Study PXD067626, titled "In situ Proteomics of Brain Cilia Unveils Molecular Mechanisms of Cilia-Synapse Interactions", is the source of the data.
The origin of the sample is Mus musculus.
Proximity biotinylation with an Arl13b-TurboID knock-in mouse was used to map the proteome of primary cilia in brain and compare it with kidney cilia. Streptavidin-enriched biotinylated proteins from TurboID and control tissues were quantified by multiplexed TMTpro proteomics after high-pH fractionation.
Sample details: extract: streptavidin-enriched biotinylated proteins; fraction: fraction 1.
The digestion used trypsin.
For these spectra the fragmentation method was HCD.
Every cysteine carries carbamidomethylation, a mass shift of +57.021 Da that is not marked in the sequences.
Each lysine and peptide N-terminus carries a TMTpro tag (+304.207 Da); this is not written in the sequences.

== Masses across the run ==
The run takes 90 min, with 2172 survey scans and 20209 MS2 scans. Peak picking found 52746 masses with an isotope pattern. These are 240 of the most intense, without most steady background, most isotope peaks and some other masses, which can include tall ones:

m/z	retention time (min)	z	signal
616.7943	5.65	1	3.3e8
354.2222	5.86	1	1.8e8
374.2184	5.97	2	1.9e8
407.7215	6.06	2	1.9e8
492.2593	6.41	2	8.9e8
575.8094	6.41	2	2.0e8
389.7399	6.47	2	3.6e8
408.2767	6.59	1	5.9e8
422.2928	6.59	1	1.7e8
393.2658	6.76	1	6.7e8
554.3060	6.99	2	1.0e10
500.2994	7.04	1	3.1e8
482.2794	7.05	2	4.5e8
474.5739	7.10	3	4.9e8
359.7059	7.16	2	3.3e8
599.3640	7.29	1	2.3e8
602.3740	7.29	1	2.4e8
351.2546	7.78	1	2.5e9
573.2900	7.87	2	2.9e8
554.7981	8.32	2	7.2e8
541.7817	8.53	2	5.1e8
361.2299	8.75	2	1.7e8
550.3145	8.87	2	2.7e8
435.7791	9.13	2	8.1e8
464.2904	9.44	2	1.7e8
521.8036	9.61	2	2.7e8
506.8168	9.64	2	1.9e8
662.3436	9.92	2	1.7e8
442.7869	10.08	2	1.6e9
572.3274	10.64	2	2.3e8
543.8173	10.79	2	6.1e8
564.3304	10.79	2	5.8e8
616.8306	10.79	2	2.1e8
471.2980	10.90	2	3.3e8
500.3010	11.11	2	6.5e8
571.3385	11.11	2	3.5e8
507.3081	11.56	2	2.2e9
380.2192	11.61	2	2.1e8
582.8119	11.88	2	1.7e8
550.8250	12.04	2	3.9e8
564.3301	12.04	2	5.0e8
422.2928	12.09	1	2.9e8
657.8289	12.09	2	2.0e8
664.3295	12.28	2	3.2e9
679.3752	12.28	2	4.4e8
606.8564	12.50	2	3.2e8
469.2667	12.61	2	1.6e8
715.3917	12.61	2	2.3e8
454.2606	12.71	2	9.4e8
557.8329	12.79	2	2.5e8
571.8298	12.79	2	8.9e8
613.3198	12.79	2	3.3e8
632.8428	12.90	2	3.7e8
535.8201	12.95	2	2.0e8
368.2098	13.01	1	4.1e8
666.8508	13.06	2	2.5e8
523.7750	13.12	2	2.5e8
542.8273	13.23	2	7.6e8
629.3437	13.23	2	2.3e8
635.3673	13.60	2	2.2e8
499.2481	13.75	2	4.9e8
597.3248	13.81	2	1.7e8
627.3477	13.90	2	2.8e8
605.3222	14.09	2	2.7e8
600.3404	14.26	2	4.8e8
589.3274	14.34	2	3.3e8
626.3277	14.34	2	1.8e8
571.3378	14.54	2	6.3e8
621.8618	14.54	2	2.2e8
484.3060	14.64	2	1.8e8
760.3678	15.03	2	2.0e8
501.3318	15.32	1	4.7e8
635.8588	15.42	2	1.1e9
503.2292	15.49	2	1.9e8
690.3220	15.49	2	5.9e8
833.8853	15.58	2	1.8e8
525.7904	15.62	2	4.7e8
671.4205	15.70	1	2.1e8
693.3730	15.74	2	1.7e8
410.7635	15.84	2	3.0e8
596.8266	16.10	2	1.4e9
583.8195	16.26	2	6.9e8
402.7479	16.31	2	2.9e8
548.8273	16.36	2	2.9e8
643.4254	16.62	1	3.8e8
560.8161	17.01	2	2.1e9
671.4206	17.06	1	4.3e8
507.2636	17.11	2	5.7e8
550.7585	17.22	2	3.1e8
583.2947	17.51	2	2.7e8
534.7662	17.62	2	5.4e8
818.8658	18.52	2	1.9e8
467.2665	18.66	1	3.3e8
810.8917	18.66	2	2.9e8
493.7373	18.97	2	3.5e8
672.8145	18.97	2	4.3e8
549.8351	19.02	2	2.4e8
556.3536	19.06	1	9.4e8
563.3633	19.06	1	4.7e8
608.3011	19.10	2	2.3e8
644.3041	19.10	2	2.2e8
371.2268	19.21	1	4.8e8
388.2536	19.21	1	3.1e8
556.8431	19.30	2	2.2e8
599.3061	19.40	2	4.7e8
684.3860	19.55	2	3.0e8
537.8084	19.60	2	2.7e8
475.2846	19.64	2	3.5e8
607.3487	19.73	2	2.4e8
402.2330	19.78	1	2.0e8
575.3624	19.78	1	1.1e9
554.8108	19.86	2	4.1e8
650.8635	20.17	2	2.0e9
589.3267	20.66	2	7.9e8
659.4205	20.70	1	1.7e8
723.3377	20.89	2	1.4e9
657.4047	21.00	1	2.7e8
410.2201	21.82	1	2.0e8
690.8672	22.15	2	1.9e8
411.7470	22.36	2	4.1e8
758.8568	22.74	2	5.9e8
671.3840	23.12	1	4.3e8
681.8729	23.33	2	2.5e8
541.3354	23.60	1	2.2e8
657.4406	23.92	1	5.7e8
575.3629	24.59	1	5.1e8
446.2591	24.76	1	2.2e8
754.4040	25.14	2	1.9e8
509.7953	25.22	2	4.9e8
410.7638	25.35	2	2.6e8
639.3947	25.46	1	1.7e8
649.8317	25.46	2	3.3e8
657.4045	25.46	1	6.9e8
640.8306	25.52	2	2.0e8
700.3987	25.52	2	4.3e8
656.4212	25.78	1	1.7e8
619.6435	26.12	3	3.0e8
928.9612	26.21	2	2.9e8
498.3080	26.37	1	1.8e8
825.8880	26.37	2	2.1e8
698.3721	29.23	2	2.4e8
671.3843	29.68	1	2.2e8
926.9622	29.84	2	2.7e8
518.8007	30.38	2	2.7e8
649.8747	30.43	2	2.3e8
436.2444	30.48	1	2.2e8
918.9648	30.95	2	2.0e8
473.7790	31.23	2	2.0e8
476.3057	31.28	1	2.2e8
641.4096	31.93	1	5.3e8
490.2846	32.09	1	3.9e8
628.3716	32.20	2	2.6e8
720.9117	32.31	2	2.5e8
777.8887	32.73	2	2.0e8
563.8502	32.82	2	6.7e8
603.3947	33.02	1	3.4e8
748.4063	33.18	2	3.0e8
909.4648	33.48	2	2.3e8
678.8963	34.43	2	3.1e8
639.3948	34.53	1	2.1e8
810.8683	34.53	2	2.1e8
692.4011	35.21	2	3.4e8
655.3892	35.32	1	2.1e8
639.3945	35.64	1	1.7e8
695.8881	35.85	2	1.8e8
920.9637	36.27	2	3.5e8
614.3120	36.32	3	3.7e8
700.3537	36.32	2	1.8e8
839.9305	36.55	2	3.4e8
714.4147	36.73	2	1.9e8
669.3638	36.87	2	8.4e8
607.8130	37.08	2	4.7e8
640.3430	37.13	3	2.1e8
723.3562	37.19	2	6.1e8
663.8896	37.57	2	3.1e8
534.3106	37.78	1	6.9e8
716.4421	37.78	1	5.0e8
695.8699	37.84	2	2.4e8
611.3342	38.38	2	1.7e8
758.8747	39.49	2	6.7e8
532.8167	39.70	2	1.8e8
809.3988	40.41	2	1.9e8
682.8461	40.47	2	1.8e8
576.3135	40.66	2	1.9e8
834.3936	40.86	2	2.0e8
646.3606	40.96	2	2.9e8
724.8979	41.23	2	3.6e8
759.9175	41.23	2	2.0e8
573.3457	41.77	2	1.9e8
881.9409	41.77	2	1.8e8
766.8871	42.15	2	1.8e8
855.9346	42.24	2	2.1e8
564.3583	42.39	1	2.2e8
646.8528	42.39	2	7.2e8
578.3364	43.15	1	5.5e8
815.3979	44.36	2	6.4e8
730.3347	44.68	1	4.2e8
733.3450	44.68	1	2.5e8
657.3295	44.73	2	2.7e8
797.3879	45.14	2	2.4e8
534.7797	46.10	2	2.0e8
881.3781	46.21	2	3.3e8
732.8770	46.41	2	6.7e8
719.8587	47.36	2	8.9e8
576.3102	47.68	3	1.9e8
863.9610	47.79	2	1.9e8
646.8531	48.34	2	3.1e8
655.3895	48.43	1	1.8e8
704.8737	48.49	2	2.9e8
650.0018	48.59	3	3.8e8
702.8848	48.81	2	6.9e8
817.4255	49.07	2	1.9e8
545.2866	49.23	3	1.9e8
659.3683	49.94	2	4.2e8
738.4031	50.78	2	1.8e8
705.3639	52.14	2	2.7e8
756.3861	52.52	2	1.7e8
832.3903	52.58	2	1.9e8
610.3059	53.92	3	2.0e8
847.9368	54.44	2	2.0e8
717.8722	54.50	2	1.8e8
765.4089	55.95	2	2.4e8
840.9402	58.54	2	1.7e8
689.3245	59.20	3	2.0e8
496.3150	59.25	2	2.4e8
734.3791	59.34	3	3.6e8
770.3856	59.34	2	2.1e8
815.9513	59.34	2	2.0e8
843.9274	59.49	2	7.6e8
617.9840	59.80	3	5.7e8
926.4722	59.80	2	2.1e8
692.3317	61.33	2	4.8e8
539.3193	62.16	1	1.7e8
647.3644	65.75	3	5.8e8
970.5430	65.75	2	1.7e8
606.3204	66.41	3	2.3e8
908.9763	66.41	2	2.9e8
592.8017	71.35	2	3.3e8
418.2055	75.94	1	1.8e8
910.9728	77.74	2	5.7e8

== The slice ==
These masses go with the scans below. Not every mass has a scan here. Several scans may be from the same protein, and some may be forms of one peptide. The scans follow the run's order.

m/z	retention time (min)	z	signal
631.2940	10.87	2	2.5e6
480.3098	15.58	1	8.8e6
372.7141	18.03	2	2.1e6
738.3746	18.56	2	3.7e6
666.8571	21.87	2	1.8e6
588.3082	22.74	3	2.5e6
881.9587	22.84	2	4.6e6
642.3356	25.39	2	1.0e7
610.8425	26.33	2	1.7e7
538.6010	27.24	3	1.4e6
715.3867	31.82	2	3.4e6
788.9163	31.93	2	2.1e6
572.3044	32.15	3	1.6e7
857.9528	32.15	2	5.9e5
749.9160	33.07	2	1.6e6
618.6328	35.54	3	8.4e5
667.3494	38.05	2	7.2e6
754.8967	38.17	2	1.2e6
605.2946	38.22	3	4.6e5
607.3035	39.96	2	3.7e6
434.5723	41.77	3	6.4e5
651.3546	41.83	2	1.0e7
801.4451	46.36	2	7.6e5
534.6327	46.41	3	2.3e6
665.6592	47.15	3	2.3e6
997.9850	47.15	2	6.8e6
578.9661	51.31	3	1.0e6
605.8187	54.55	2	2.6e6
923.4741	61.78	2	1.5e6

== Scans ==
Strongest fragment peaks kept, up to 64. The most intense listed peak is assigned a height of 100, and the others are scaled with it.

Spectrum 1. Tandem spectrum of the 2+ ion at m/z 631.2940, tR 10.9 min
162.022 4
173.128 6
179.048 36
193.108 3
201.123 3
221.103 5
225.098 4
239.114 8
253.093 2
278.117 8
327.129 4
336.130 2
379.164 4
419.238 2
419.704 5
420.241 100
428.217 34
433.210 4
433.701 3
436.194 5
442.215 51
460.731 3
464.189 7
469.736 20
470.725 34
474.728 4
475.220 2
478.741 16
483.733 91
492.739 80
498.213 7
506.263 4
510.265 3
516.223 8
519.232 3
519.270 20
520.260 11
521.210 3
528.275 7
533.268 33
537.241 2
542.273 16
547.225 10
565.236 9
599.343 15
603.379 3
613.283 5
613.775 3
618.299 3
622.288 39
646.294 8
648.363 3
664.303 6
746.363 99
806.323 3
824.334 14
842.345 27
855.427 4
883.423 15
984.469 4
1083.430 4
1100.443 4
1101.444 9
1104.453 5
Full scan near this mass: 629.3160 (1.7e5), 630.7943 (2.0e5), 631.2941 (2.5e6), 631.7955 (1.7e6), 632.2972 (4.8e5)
Best hit: DPNDHTVC
Estimated confidence: 0.95
Fragment assignments: [(420.241, "b(1)"), (746.363, "b(4)"), (483.733, "b(6)-H2O++"), (492.739, "b(6)++"), (442.215, "b(5)++"), (622.288, "precursor-H2O++"), (179.048, "y(1)"), (533.268, "b(7)-H2O++"), (842.345, "y(7)"), (542.273, "b(7)++"), (883.423, "b(5)"), (824.334, "y(7)-H2O"), (565.236, "int(PNDHT)"), (278.117, "y(2)"), (516.223, "y(4)"), (239.114, "int(HT)"), (464.189, "int(PNDH)"), (498.213, "y(4)-H2O"), (664.303, "int(PNDHTV)"), (173.128, "int(TV-CO)"), (221.103, "int(HT-H2O)"), (855.427, "a(5)"), (327.129, "int(PND)"), (984.469, "b(6)"), (379.164, "y(3)"), (433.210, "b(5)-H2O++"), (225.098, "int(DH-CO)"), (201.123, "int(TV)"), (433.701, "b(5)-NH3++"), (253.093, "int(DH)")]

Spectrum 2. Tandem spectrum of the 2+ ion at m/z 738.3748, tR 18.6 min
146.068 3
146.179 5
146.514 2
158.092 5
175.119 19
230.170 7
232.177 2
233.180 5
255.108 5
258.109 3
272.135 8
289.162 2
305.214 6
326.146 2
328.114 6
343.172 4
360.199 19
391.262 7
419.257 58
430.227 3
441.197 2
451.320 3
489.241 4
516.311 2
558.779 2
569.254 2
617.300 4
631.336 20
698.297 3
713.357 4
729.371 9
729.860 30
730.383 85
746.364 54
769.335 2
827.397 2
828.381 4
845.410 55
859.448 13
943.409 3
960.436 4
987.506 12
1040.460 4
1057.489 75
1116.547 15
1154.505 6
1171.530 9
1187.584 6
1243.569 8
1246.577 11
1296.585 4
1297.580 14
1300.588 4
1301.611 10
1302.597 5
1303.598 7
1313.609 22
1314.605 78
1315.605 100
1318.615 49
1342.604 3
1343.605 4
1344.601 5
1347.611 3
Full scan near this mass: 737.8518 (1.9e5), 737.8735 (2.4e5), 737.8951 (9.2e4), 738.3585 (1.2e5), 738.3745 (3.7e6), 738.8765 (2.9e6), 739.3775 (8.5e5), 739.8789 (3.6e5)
Best hit: NPDDLQEANR
Estimated confidence: 0.99
Fragment assignments: [(730.383, "y(6)"), (1057.489, "y(9)"), (419.257, "b(1)"), (845.410, "y(7)"), (746.364, "b(4)"), (729.860, "precursor-NH3++"), (631.336, "b(3)"), (360.199, "y(3)"), (175.119, "y(1)"), (1116.547, "b(7)"), (859.448, "b(5)"), (987.506, "b(6)"), (729.371, "precursor-H2O++"), (272.135, "y(2)-NH3"), (391.262, "a(1)"), (328.114, "int(PDD)"), (1187.584, "b(8)"), (305.214, "intact tag"), (158.092, "y(1)-NH3"), (489.241, "y(4)"), (617.300, "y(5)"), (713.357, "y(6)-NH3"), (1040.460, "y(9)-NH3"), (828.381, "y(7)-NH3"), (343.172, "y(3)-NH3"), (960.436, "y(8)"), (943.409, "y(8)-NH3"), (258.109, "int(QE)"), (698.297, "int(PDDLQE)"), (569.254, "int(PDDLQ)"), (289.162, "y(2)"), (827.397, "y(7)-H2O"), (516.311, "b(2)"), (441.197, "int(PDDL)")]

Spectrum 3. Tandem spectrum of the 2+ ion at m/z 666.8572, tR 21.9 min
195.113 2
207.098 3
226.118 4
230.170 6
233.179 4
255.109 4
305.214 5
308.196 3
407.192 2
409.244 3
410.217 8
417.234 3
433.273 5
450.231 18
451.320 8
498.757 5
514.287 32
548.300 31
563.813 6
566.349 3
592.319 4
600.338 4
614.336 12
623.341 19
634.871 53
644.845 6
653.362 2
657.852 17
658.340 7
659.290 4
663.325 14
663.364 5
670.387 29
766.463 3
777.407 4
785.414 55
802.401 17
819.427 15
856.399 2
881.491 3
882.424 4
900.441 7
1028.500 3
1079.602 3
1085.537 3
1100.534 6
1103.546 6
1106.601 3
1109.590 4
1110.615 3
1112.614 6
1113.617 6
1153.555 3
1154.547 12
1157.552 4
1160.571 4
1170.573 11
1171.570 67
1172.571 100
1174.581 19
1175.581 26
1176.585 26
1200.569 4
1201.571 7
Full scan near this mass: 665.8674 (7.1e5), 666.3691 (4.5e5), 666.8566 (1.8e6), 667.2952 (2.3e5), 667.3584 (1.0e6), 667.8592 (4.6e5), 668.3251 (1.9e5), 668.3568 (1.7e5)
Best hit: QDDRPPLTS
Estimated confidence: 0.99
Fragment assignments: [(785.414, "y(7)"), (514.287, "y(5)"), (548.300, "b(2)"), (670.387, "y(6)"), (450.231, "b(5)-NH3++"), (657.852, "precursor-H2O++"), (802.401, "b(4)-NH3"), (819.427, "b(4)"), (663.325, "b(3)"), (614.336, "b(8)++"), (410.217, "b(4)++"), (658.340, "precursor-NH3++"), (900.441, "y(8)"), (563.813, "b(7)++"), (433.273, "b(1)"), (498.757, "b(6)-NH3++"), (305.214, "intact tag"), (882.424, "y(8)-H2O"), (1109.590, "b(7)-NH3"), (308.196, "int(PPL)"), (417.234, "y(4)"), (409.244, "int(PPLT)"), (207.098, "y(2)"), (653.362, "y(6)-NH3")]

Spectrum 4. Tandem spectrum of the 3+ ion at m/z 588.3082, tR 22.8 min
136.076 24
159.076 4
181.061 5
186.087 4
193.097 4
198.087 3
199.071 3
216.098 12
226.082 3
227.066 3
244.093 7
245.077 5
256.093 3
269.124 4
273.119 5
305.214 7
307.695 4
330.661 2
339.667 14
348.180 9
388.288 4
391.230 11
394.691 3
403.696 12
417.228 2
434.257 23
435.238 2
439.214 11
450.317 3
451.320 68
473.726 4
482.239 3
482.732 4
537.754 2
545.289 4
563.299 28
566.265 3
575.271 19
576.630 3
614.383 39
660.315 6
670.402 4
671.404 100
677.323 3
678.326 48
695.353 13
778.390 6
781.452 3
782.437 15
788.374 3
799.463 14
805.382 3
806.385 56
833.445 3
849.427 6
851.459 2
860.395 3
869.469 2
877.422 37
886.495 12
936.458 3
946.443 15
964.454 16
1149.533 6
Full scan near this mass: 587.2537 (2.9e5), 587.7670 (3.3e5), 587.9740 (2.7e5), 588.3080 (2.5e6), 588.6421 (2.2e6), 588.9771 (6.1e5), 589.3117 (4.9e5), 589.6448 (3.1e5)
Best hit: EEDQASQGYK
Estimated confidence: 0.99
Fragment assignments: [(671.404, "y(3)"), (451.320, "y(1)"), (806.385, "b(4)"), (678.326, "b(3)"), (614.383, "y(2)"), (877.422, "b(5)"), (563.299, "b(2)"), (136.076, "imm Y"), (434.257, "b(1)"), (964.454, "b(6)"), (782.437, "y(4)-NH3"), (946.443, "b(6)-H2O"), (799.463, "y(4)"), (886.495, "y(5)"), (216.098, "int(SQ)"), (244.093, "int(DQ)"), (305.214, "intact tag"), (778.390, "a(4)"), (1149.533, "b(8)"), (849.427, "a(5)"), (660.315, "b(3)-H2O"), (273.119, "int(SQG)"), (245.077, "int(ED)"), (307.695, "y(2)++"), (545.289, "b(2)-H2O"), (159.076, "int(AS)"), (186.087, "int(QG)"), (227.066, "int(ED-H2O)"), (860.395, "b(5)-NH3"), (936.458, "a(6)"), (788.374, "b(4)-H2O"), (781.452, "y(4)-H2O"), (198.087, "int(SQ-H2O)"), (869.469, "y(5)-NH3"), (435.238, "y(5)-NH3++")]

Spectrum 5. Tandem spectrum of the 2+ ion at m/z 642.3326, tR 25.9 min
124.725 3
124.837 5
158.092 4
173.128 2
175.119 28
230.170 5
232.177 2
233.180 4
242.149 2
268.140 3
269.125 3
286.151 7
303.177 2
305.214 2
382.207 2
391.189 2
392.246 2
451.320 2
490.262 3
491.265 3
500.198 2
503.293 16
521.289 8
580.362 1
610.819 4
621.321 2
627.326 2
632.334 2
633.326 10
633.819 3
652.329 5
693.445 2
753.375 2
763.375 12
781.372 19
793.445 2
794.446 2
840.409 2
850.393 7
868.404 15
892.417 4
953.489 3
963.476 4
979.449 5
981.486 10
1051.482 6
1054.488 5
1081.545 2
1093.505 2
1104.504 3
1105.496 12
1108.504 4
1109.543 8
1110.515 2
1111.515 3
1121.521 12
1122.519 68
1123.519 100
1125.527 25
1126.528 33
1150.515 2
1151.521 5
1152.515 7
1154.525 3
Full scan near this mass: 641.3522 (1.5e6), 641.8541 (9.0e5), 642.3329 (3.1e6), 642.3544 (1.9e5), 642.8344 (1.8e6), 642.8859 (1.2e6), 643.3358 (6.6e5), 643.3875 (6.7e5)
Best hit: SEMESLQR
Estimated confidence: 0.99
Fragment assignments: [(175.119, "y(1)"), (781.372, "b(4)"), (503.293, "y(4)"), (868.404, "b(5)"), (763.375, "y(6)"), (633.326, "precursor-H2O++"), (981.486, "b(6)"), (521.289, "b(2)"), (1109.543, "b(7)"), (850.393, "b(5)-H2O"), (286.151, "y(2)-NH3"), (652.329, "b(3)"), (892.417, "y(7)"), (158.092, "y(1)-NH3"), (963.476, "b(6)-H2O"), (633.819, "precursor-NH3++"), (953.489, "a(6)"), (753.375, "a(4)"), (392.246, "b(1)"), (305.214, "intact tag"), (303.177, "y(2)"), (1081.545, "a(7)"), (632.334, "y(5)"), (840.409, "a(5)")]

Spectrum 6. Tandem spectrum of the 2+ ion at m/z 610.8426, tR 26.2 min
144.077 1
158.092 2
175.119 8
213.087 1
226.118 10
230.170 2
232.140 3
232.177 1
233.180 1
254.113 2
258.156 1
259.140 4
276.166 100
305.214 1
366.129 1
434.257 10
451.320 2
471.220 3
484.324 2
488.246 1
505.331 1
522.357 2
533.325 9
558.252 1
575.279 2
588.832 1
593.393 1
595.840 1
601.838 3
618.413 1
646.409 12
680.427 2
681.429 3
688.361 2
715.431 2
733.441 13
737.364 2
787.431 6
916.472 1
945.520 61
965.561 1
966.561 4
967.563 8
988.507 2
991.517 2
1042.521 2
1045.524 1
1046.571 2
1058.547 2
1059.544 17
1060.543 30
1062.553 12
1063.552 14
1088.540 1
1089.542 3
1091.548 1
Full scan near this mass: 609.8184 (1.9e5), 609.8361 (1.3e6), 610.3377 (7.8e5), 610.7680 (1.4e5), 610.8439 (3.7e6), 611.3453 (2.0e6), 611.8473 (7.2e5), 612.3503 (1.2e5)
Best hit: EVISPDTR
Estimated confidence: 0.99
Fragment assignments: [(276.166, "y(2)"), (945.520, "b(6)"), (733.441, "b(4)"), (646.409, "b(3)"), (434.257, "b(1)"), (533.325, "b(2)"), (175.119, "y(1)"), (787.431, "y(7)"), (259.140, "y(2)-NH3"), (471.220, "y(4)-NH3"), (601.838, "precursor-H2O++"), (158.092, "y(1)-NH3"), (688.361, "y(6)"), (575.279, "y(5)"), (1046.571, "b(7)"), (715.431, "b(4)-H2O"), (558.252, "y(5)-NH3"), (488.246, "y(4)"), (213.087, "int(PD)"), (305.214, "intact tag"), (505.331, "a(2)"), (618.413, "a(3)"), (258.156, "y(2)-H2O")]

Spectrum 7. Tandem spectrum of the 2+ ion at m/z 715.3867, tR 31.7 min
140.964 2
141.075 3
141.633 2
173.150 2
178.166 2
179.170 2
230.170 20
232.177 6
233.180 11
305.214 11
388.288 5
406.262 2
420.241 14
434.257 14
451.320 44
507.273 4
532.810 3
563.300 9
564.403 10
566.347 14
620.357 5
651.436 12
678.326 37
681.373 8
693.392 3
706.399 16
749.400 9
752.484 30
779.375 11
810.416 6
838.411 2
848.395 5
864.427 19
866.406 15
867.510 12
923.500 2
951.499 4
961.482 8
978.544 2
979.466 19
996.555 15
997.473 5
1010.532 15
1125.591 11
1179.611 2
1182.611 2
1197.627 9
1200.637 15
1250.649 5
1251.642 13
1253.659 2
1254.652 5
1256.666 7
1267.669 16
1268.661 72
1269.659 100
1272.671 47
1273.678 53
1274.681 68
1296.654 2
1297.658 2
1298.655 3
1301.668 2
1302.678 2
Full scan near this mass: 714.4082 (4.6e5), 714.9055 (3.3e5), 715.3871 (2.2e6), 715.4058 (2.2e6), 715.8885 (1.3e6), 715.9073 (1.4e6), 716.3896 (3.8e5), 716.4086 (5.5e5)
Best hit: DSLEDDK
Estimated confidence: 0.99
Fragment assignments: [(451.320, "y(1)"), (864.427, "b(5)"), (1010.532, "y(6)"), (420.241, "b(1)"), (566.347, "y(2)"), (305.214, "intact tag"), (749.400, "b(4)"), (681.373, "y(3)"), (810.416, "y(4)"), (620.357, "b(3)"), (507.273, "b(2)"), (923.500, "y(5)")]
Apparently also in the isolation window: EEDTSLK (2+, m/z 715.41): b(2) 563.300, y(2) 564.403, y(3) 651.436, b(3) 678.326, y(4) 752.484, b(4) 779.375, b(5) 866.406, y(5) 867.510, y(6) 996.555

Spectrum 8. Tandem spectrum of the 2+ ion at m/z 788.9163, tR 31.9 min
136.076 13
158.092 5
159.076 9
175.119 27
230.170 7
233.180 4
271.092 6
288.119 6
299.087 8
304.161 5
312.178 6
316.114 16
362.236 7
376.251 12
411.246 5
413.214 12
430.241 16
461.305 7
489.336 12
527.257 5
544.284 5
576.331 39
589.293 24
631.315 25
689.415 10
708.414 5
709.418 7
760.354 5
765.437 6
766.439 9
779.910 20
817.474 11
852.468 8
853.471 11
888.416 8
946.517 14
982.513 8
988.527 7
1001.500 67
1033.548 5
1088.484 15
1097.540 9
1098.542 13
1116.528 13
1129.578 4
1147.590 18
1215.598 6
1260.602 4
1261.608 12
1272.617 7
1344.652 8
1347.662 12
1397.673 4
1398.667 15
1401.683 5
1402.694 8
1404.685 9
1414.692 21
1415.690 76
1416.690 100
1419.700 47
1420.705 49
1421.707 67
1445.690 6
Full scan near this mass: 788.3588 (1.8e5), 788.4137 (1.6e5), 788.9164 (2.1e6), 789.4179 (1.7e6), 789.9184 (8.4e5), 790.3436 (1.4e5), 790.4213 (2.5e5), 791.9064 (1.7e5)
Best hit: GVDLQESNPASR
Estimated confidence: 0.99
Fragment assignments: [(1001.500, "y(9)"), (576.331, "b(3)"), (175.119, "y(1)"), (631.315, "y(6)"), (779.910, "precursor-H2O++"), (1147.590, "b(8)"), (430.241, "y(4)"), (946.517, "b(6)"), (1116.528, "y(10)"), (413.214, "y(4)-NH3"), (817.474, "b(5)"), (689.415, "b(4)"), (888.416, "y(8)"), (362.236, "b(1)"), (461.305, "b(2)"), (1215.598, "y(11)"), (760.354, "y(7)"), (158.092, "y(1)-NH3"), (527.257, "y(5)-NH3"), (544.284, "y(5)"), (1033.548, "b(7)"), (1129.578, "b(8)-H2O")]

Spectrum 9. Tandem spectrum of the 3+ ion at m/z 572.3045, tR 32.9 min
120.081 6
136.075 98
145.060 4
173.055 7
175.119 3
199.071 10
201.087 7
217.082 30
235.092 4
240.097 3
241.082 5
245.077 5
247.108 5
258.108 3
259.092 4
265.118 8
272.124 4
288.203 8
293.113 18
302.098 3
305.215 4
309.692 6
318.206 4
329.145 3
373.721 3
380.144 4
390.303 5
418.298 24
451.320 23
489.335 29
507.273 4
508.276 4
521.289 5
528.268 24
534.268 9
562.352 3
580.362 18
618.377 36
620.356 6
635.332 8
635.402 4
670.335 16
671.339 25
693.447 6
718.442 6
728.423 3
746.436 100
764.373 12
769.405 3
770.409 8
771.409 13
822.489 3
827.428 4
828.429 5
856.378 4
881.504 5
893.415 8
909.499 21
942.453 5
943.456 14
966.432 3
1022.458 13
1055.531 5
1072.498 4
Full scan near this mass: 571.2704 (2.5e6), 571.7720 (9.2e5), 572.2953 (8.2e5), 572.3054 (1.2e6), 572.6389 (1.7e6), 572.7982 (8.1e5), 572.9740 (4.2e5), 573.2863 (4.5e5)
Best hit: SENEEELEK
Estimated confidence: 0.90
Fragment assignments: [(451.320, "y(1)"), (580.362, "y(2)"), (1022.458, "b(6)"), (764.373, "b(4)"), (893.415, "b(5)"), (635.332, "b(3)"), (693.447, "y(3)"), (521.289, "b(2)"), (305.215, "intact tag"), (562.352, "y(2)-H2O"), (822.489, "y(4)")]

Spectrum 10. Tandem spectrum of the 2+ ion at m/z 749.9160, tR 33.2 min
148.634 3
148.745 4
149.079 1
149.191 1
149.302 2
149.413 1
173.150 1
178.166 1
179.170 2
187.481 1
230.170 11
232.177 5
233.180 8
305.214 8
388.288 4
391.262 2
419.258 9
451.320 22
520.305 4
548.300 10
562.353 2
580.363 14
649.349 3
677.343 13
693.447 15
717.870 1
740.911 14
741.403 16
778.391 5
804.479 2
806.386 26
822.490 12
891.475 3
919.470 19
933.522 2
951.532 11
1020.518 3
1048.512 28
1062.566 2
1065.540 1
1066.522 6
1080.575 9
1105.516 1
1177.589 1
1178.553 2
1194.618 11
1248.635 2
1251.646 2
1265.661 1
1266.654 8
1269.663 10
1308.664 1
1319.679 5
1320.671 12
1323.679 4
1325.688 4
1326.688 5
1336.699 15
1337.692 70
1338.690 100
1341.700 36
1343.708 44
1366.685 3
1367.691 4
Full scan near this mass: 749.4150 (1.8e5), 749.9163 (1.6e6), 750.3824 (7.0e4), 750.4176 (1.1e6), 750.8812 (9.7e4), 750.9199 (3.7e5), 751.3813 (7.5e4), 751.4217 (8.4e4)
Compared with scan 9, this peptide measures about 216.07 Da lighter. Shared peaks include that scan's y(1), y(2), y(3) and y(4). Shifted by that mass: scan 9's b(3) to 419.258 (b(1) here), b(4) to 548.300 (b(2) here), b(5) to 677.343 (b(3) here), b(6) to 806.386 (b(4) here).
Best hit: NEEELEK
Estimated confidence: 0.99
Fragment assignments: [(1048.512, "b(6)"), (806.386, "b(4)"), (451.320, "y(1)"), (919.470, "b(5)"), (741.403, "precursor-NH3++"), (693.447, "y(3)"), (740.911, "precursor-H2O++"), (580.363, "y(2)"), (677.343, "b(3)"), (822.490, "y(4)"), (951.532, "y(5)"), (548.300, "b(2)"), (419.258, "b(1)"), (1080.575, "y(6)"), (305.214, "intact tag"), (778.391, "a(4)"), (520.305, "a(2)"), (891.475, "a(5)"), (649.349, "a(3)"), (1020.518, "a(6)"), (1062.566, "y(6)-H2O"), (933.522, "y(5)-H2O"), (804.479, "y(4)-H2O"), (391.262, "a(1)"), (562.353, "y(2)-H2O")]

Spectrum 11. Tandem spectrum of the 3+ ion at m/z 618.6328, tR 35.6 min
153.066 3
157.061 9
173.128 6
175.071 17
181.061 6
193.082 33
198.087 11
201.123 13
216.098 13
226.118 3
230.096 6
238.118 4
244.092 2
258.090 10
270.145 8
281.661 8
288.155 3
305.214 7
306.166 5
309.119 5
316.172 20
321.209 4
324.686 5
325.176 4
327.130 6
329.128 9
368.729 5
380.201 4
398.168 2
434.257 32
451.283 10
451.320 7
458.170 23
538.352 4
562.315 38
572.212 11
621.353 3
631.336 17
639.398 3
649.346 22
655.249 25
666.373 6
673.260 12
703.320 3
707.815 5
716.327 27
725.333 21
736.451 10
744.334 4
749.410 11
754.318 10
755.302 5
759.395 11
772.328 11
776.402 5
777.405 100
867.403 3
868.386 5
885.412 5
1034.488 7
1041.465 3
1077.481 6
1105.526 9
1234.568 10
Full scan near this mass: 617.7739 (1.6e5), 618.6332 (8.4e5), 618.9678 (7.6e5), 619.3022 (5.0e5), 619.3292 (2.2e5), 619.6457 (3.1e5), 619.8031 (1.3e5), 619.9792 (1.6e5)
Best hit: EQSQPCAENTVLSS
Estimated confidence: 0.99
Fragment assignments: [(777.405, "b(4)"), (562.315, "b(2)"), (193.082, "y(2)"), (434.257, "b(1)"), (458.170, "int(PCAE)"), (649.346, "b(3)"), (631.336, "b(3)-H2O"), (175.071, "y(2)-H2O"), (216.098, "int(QS)"), (201.123, "int(TV)"), (673.260, "int(PCAENT)"), (198.087, "int(QS-H2O)"), (759.395, "b(4)-H2O"), (749.410, "a(4)"), (572.212, "int(PCAEN)"), (258.090, "int(PC)"), (1234.568, "b(8)"), (329.128, "int(PCA)"), (1105.526, "b(7)"), (1034.488, "b(6)"), (305.214, "intact tag"), (173.128, "int(TV-CO)"), (230.096, "int(PC-CO)"), (1077.481, "y(10)"), (306.166, "y(3)"), (288.155, "y(3)-H2O"), (226.118, "int(QP)"), (621.353, "a(3)"), (244.092, "int(EN)")]

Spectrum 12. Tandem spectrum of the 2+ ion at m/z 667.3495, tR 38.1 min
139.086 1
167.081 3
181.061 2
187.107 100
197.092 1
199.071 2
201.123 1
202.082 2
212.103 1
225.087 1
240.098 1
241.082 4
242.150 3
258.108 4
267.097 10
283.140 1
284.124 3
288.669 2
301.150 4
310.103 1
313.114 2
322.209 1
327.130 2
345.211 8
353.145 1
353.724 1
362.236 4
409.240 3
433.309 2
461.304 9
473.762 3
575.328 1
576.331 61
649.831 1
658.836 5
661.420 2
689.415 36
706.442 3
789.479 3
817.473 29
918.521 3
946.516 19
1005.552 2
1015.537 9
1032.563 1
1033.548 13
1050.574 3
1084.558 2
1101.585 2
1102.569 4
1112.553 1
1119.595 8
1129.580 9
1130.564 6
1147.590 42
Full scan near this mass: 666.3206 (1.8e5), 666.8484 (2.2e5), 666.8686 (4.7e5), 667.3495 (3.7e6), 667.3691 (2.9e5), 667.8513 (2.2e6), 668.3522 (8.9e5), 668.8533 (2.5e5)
Relative to scan 8, the neutral mass is about 243.13 Da lighter. Shared peaks include scan 8's b(1), b(2), b(3), b(4), b(5), b(6), b(7) and b(8). Moved by the same mass: scan 8's y(4) to 187.107 (y(2) here), y(5) to 301.150 (y(3) here).
Best hit: GVDLQESNPA
Estimated confidence: 0.99
Fragment assignments: [(187.107, "y(2)"), (576.331, "b(3)"), (1147.590, "b(8)"), (689.415, "b(4)"), (817.473, "b(5)"), (946.516, "b(6)"), (1033.548, "b(7)"), (1015.537, "b(7)-H2O"), (1129.580, "b(8)-H2O"), (461.304, "b(2)"), (1119.595, "a(8)"), (1130.564, "b(8)-NH3"), (658.836, "precursor-NH3++"), (258.108, "int(QE)"), (301.150, "y(3)"), (362.236, "b(1)"), (789.479, "a(5)"), (918.521, "a(6)"), (242.150, "int(LQ)"), (284.124, "y(3)-NH3"), (1005.552, "a(7)"), (661.420, "a(4)"), (433.309, "a(2)"), (202.082, "int(SN)"), (283.140, "y(3)-H2O"), (240.098, "int(QE-H2O)"), (212.103, "int(NP)")]

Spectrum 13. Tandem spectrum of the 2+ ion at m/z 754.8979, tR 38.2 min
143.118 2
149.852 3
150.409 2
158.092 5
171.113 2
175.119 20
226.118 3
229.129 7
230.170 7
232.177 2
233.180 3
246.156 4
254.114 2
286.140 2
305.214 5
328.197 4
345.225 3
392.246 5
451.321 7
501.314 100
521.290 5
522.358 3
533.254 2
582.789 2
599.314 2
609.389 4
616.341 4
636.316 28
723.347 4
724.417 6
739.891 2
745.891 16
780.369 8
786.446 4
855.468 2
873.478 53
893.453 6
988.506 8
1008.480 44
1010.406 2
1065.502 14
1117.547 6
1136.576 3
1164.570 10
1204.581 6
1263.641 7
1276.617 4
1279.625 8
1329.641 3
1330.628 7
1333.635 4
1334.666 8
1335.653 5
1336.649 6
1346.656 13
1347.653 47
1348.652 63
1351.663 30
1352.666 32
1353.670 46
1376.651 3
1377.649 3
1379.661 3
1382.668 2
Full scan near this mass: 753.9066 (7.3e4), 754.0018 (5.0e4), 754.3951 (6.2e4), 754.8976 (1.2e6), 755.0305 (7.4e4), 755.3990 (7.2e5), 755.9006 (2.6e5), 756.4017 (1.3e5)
Best hit: SEDSGLDGVVAR
Estimated confidence: 0.99
Fragment assignments: [(501.314, "y(5)"), (873.478, "y(9)"), (1008.480, "b(7)"), (636.316, "b(3)"), (175.119, "y(1)"), (745.891, "precursor-H2O++"), (1065.502, "b(8)"), (1164.570, "b(9)"), (1334.666, "b(11)"), (988.506, "y(10)"), (780.369, "b(5)"), (1263.641, "b(10)"), (229.129, "y(2)-NH3"), (1117.547, "y(11)"), (893.453, "b(6)"), (305.214, "intact tag"), (158.092, "y(1)-NH3"), (521.290, "b(2)"), (392.246, "b(1)"), (328.197, "y(3)-NH3"), (723.347, "b(4)"), (616.341, "y(6)"), (786.446, "y(8)"), (246.156, "y(2)"), (1136.576, "a(9)"), (345.225, "y(3)"), (171.113, "int(GL)"), (143.118, "int(GL-CO)"), (855.468, "y(9)-H2O"), (599.314, "y(6)-NH3"), (286.140, "int(GLD)")]

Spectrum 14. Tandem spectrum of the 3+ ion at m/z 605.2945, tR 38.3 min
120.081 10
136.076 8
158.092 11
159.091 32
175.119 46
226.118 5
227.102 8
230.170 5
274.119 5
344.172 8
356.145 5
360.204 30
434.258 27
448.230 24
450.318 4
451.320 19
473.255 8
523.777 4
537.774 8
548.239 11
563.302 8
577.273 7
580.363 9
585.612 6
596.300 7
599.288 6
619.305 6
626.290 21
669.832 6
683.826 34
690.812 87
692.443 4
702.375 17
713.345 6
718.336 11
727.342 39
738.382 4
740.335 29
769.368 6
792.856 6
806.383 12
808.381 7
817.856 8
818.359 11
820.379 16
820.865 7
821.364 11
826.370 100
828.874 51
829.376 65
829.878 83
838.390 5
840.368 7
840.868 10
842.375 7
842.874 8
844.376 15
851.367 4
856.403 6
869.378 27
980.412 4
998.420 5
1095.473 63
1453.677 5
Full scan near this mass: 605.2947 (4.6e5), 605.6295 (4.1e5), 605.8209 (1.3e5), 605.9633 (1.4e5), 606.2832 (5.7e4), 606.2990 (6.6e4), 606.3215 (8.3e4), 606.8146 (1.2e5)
Best hit: EERPEEYESWR
Estimated confidence: 0.99
Fragment assignments: [(690.812, "y(10)++"), (1095.473, "y(8)"), (175.119, "y(1)"), (727.342, "b(9)++"), (683.826, "b(8)++"), (159.091, "imm W"), (360.204, "b(3)++"), (740.335, "y(5)"), (869.378, "y(6)"), (434.258, "b(1)"), (448.230, "y(3)"), (626.290, "y(9)++"), (702.375, "b(3)-NH3"), (820.379, "b(10)++"), (158.092, "y(1)-NH3"), (718.336, "b(9)-H2O++"), (548.239, "y(8)++"), (537.774, "b(6)++"), (473.255, "b(5)++"), (563.302, "b(2)"), (344.172, "y(2)-NH3"), (136.076, "imm Y"), (227.102, "int(PE)"), (577.273, "y(4)"), (599.288, "precursor-H2O+++"), (619.305, "b(7)++"), (998.420, "y(7)"), (1453.677, "b(9)"), (356.145, "int(PEE)"), (274.119, "int(SW)"), (980.412, "y(7)-H2O"), (851.367, "y(6)-H2O")]

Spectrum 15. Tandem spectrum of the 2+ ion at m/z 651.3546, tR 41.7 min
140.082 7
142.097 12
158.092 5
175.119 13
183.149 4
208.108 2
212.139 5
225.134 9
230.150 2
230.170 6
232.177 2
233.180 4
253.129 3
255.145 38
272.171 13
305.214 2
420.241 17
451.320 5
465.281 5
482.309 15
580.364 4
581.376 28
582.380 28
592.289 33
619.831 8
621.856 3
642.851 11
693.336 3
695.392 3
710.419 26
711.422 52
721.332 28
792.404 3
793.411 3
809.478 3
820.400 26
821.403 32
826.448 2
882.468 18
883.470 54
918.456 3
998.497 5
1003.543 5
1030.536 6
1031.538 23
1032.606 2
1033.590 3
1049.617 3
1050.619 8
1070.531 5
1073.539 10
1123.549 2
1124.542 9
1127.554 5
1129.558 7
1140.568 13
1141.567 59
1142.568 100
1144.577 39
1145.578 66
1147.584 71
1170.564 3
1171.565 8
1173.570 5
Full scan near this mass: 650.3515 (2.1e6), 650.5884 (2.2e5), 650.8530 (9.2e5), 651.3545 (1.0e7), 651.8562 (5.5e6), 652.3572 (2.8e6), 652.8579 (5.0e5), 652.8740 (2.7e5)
Best hit: DGDEVPLPR
Estimated confidence: 0.99
Fragment assignments: [(255.145, "y(2)-NH3"), (592.289, "b(3)"), (721.332, "b(4)"), (581.376, "y(5)"), (710.419, "y(6)"), (820.400, "b(5)"), (882.468, "y(8)"), (420.241, "b(1)"), (482.309, "y(4)"), (272.171, "y(2)"), (175.119, "y(1)"), (1030.536, "b(7)"), (465.281, "y(4)-NH3"), (158.092, "y(1)-NH3"), (693.336, "a(4)"), (792.404, "a(5)"), (305.214, "intact tag")]

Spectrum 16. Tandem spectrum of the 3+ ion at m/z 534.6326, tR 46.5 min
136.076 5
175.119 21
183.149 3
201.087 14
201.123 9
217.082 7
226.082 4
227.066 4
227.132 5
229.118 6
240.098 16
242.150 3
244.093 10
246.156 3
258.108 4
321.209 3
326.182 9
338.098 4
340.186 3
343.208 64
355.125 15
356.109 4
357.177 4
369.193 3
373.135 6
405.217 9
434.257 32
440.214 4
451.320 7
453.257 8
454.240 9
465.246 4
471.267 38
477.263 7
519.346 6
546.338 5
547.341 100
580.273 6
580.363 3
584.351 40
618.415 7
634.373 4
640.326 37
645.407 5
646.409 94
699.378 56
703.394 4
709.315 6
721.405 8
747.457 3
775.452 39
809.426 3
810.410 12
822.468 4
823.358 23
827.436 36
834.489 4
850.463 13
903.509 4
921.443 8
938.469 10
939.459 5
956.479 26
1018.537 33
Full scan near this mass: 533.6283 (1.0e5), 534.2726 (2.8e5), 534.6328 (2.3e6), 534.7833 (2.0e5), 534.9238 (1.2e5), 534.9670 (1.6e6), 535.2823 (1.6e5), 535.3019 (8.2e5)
Best hit: ELVEQDIQPAR
Estimated confidence: 0.99
Fragment assignments: [(547.341, "b(2)"), (646.409, "b(3)"), (343.208, "y(3)"), (699.378, "y(6)"), (584.351, "y(5)"), (775.452, "b(4)"), (471.267, "y(4)"), (827.436, "y(7)"), (1018.537, "b(6)"), (434.257, "b(1)"), (956.479, "y(8)"), (175.119, "y(1)"), (240.098, "int(EQ-H2O)"), (355.125, "int(EQD-H2O)"), (810.410, "y(7)-NH3"), (938.469, "y(8)-H2O"), (244.093, "int(QD)"), (454.240, "y(4)-NH3"), (326.182, "y(3)-NH3"), (405.217, "y(7)-H2O++"), (201.123, "int(VE-CO)"), (453.257, "y(4)-H2O"), (618.415, "a(3)"), (519.346, "a(2)"), (229.118, "int(VE)"), (373.135, "int(EQD)"), (939.459, "y(8)-NH3"), (903.509, "b(5)"), (258.108, "int(EQ)"), (357.177, "int(VEQ)"), (246.156, "y(2)"), (747.457, "a(4)"), (809.426, "y(7)-H2O"), (242.150, "int(IQ)")]

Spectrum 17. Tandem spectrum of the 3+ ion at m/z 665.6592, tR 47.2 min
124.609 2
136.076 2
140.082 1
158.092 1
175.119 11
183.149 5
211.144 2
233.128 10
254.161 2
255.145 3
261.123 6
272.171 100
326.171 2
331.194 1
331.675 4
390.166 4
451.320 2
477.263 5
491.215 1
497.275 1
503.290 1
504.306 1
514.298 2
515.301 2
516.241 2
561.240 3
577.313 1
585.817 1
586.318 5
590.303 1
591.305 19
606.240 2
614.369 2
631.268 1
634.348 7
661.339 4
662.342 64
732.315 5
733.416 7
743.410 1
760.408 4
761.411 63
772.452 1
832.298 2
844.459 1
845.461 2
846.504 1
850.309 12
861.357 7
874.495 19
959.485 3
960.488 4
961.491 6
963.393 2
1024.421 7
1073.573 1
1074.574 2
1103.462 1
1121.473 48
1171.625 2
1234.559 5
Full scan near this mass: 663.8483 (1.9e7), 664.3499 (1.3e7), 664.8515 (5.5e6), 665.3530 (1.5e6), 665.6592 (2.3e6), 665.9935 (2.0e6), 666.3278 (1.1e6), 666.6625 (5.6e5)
Best hit: GDNAVIPYETDEDPR
Estimated confidence: 0.99
Fragment assignments: [(272.171, "y(2)"), (662.342, "b(4)"), (761.411, "b(5)"), (1121.473, "y(9)"), (874.495, "b(6)"), (591.305, "b(3)"), (175.119, "y(1)"), (233.128, "int(PY-CO)"), (861.357, "y(7)"), (1024.421, "y(8)"), (733.416, "a(5)"), (634.348, "a(4)"), (261.123, "int(PY)"), (732.315, "y(6)"), (477.263, "b(2)"), (1234.559, "y(10)"), (183.149, "int(IP-CO)"), (390.166, "int(PYE)"), (561.240, "y(9)++"), (255.145, "y(2)-NH3"), (516.241, "y(4)"), (136.076, "imm Y"), (606.240, "int(PYETD)"), (254.161, "y(2)-H2O"), (211.144, "int(IP)"), (158.092, "y(1)-NH3"), (491.215, "int(PYET)"), (631.268, "y(5)"), (1103.462, "y(9)-H2O"), (846.504, "a(6)")]

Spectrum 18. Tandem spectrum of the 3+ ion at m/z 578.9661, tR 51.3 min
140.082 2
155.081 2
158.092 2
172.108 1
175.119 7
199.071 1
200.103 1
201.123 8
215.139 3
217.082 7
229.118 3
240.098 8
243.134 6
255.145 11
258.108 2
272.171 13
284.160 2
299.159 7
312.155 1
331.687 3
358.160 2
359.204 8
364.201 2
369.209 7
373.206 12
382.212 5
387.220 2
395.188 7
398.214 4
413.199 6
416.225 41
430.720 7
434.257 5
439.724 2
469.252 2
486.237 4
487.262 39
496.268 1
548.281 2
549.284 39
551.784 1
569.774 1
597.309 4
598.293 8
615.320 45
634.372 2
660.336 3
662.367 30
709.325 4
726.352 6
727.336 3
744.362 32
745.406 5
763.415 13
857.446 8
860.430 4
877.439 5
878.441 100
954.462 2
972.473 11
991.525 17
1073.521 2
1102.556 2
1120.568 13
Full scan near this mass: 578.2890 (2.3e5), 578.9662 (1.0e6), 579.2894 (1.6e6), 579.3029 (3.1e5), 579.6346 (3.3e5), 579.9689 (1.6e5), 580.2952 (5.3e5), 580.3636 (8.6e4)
Best hit: EDLTDLEQAGSPR
Estimated confidence: 0.99
Fragment assignments: [(878.441, "b(5)"), (615.320, "y(6)"), (416.225, "y(4)"), (487.262, "y(5)"), (549.284, "b(2)"), (744.362, "y(7)"), (662.367, "b(3)"), (991.525, "b(6)"), (1120.568, "b(7)"), (272.171, "y(2)"), (763.415, "b(4)"), (255.145, "y(2)-NH3"), (972.473, "y(9)"), (598.293, "y(6)-NH3"), (857.446, "y(8)"), (359.204, "y(3)"), (201.123, "int(DL-CO)"), (240.098, "int(EQ-H2O)"), (299.159, "y(6)-H2O++"), (175.119, "y(1)"), (217.082, "int(TD)"), (243.134, "int(LE)"), (726.352, "y(7)-H2O"), (434.257, "b(1)"), (745.406, "b(4)-H2O"), (597.309, "y(6)-H2O"), (398.214, "y(4)-H2O"), (860.430, "b(5)-H2O"), (727.336, "y(7)-NH3"), (229.118, "int(DL)"), (215.139, "int(LT)"), (1073.521, "y(10)"), (258.108, "int(EQ)"), (358.160, "int(DLE)"), (954.462, "y(9)-H2O"), (1102.556, "b(7)-H2O"), (158.092, "y(1)-NH3"), (634.372, "a(3)"), (469.252, "y(5)-H2O"), (199.071, "int(TD-H2O)"), (200.103, "y(4)-NH3++")]

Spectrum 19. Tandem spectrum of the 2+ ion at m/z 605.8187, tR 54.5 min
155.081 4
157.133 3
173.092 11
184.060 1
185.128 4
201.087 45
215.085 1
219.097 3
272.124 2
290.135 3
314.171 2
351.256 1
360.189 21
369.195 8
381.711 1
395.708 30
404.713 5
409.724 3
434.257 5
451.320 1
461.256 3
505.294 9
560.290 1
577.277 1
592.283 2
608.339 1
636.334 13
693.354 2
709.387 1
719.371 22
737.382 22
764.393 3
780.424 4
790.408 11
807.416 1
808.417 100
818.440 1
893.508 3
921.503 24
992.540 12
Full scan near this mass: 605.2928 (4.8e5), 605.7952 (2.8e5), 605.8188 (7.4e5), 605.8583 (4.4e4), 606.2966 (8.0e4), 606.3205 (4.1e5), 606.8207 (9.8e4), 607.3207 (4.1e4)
Best hit: EAMTAIAEA
Estimated confidence: 0.99
Fragment assignments: [(808.417, "b(5)"), (201.087, "y(2)-H2O"), (921.503, "b(6)"), (737.382, "b(4)"), (719.371, "b(4)-H2O"), (636.334, "b(3)"), (992.540, "b(7)"), (790.408, "b(5)-H2O"), (173.092, "int(TA)"), (505.294, "b(2)"), (434.257, "b(1)"), (185.128, "int(AI)"), (155.081, "int(TA-H2O)"), (780.424, "a(5)"), (290.135, "y(3)"), (157.133, "int(AI-CO)"), (219.097, "y(2)"), (893.508, "a(6)"), (272.124, "y(3)-H2O"), (314.171, "int(IAE)"), (608.339, "a(3)"), (709.387, "a(4)")]

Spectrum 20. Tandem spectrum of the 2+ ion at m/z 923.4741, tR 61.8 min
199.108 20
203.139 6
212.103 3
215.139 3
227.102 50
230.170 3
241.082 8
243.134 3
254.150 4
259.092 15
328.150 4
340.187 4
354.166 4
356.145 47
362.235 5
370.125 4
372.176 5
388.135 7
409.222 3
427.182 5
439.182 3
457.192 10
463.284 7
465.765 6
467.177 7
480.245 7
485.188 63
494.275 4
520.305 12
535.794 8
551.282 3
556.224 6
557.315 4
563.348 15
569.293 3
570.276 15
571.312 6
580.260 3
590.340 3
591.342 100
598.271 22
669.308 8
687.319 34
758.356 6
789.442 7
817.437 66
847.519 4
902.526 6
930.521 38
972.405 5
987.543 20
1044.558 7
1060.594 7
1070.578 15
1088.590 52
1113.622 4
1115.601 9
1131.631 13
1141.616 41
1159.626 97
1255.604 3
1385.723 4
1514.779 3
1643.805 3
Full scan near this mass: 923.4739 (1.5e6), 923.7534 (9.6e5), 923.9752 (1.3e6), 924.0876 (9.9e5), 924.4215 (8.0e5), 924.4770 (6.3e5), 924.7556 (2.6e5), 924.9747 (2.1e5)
Best hit: GTGAPELGTAPEEELA
Estimated confidence: 0.99
Fragment assignments: [(591.342, "b(4)"), (1159.626, "b(10)"), (817.437, "b(6)"), (485.188, "int(PEEE)"), (1088.590, "b(9)"), (227.102, "int(PE)"), (356.145, "int(PEE)"), (1141.616, "b(10)-H2O"), (930.521, "b(7)"), (687.319, "y(6)"), (598.271, "int(PEEEL)"), (987.543, "b(8)"), (199.108, "int(PE-CO)"), (1070.578, "b(9)-H2O"), (259.092, "int(EE)"), (563.348, "a(4)"), (1131.631, "a(10)"), (520.305, "b(3)"), (241.082, "int(EE-H2O)"), (669.308, "y(6)-H2O"), (388.135, "int(EEE)"), (789.442, "a(6)"), (463.284, "b(2)"), (1060.594, "a(9)"), (203.139, "y(2)"), (902.526, "a(7)"), (758.356, "y(7)"), (427.182, "int(APEE)"), (372.176, "int(EEL)"), (362.235, "b(1)"), (1385.723, "b(12)"), (354.166, "int(EEL-H2O)"), (370.125, "int(EEE-H2O)"), (340.187, "int(PEL)"), (1255.604, "y(12)"), (569.293, "int(PELGTA)"), (243.134, "int(EL)"), (215.139, "int(EL-CO)"), (1643.805, "b(14)")]

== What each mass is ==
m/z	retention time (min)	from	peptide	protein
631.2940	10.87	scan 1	DPNDHTVC	Cyb5r3
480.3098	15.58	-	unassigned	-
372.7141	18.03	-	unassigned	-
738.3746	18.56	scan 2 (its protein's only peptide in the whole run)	NPDDLQEANR	Gga3 (rests on one peptide)
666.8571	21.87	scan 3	QDDRPPLTS	Ckap5
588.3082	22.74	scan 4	EEDQASQGYK	Arhgap35
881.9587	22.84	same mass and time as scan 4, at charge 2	EEDQASQGYK	Arhgap35
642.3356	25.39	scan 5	SEMESLQR	Arhgap35
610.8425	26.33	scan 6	EVISPDTR	Cyb5r3
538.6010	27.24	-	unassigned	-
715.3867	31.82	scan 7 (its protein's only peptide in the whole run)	DSLEDDK	Ddhd1 (rests on one peptide)
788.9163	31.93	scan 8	GVDLQESNPASR	Rab5c
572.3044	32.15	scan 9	SENEEELEK	Mtx1
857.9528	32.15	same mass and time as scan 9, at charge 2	SENEEELEK	Mtx1
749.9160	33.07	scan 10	NEEELEK	Mtx1 (or a close relative)
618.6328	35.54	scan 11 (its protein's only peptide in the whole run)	EQSQPCAENTVLSS	Csnk2a2 (rests on one peptide)
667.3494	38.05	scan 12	GVDLQESNPA	Rab5c
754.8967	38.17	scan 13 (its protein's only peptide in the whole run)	SEDSGLDGVVAR	Usp19 (rests on one peptide)
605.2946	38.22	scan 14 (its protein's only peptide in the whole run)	EERPEEYESWR	Eloa (rests on one peptide)
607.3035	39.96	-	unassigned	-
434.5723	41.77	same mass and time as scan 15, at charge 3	DGDEVPLPR	Mtx1
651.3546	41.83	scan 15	DGDEVPLPR	Mtx1
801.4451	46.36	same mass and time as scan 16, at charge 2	ELVEQDIQPAR	Nlgn3
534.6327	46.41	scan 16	ELVEQDIQPAR	Nlgn3
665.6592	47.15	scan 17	GDNAVIPYETDEDPR	Arhgap35
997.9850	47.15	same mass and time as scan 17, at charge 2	GDNAVIPYETDEDPR	Arhgap35
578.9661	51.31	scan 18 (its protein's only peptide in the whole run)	EDLTDLEQAGSPR	Gbf1 (rests on one peptide)
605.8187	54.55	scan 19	EAMTAIAEA	Ckap5
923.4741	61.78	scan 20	GTGAPELGTAPEEELA	Nlgn3

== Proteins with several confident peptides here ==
- Scans 1 and 6: 2 peptides of NADH-cytochrome b5 reductase 3 (Cyb5r3, Q9DCN2). These scans cover residues 51-58 and 197-204 of its 301 residues.
- Scans 3 and 19: 2 peptides of Cytoskeleton-associated protein 5 (Ckap5, A2AGT5). These scans cover residues 701-709 and 1953-1961 of its 2032 residues.
- Scans 4, 5 and 17: 3 peptides of Rho GTPase-activating protein 35 (Arhgap35, Q91YM2). These scans cover residues 1190-1214 and 1290-1297 of its 1499 residues.
- Scans 8 and 12: 2 peptides of Ras-related protein Rab-5C (Rab5c, P35278). These scans cover residues 199-210 of its 216 residues.
- Scans 9, 10 and 15: 3 peptides of Metaxin-1 (Mtx1, P47802). These scans cover residues 160-168 and 245-253 of its 317 residues. 1 of the peptides could also come from a close relative.
- Scans 16 and 20: 2 peptides of Neuroligin-3 (Nlgn3, Q8BYM5). These scans cover residues 336-346 and 726-741 of its 825 residues.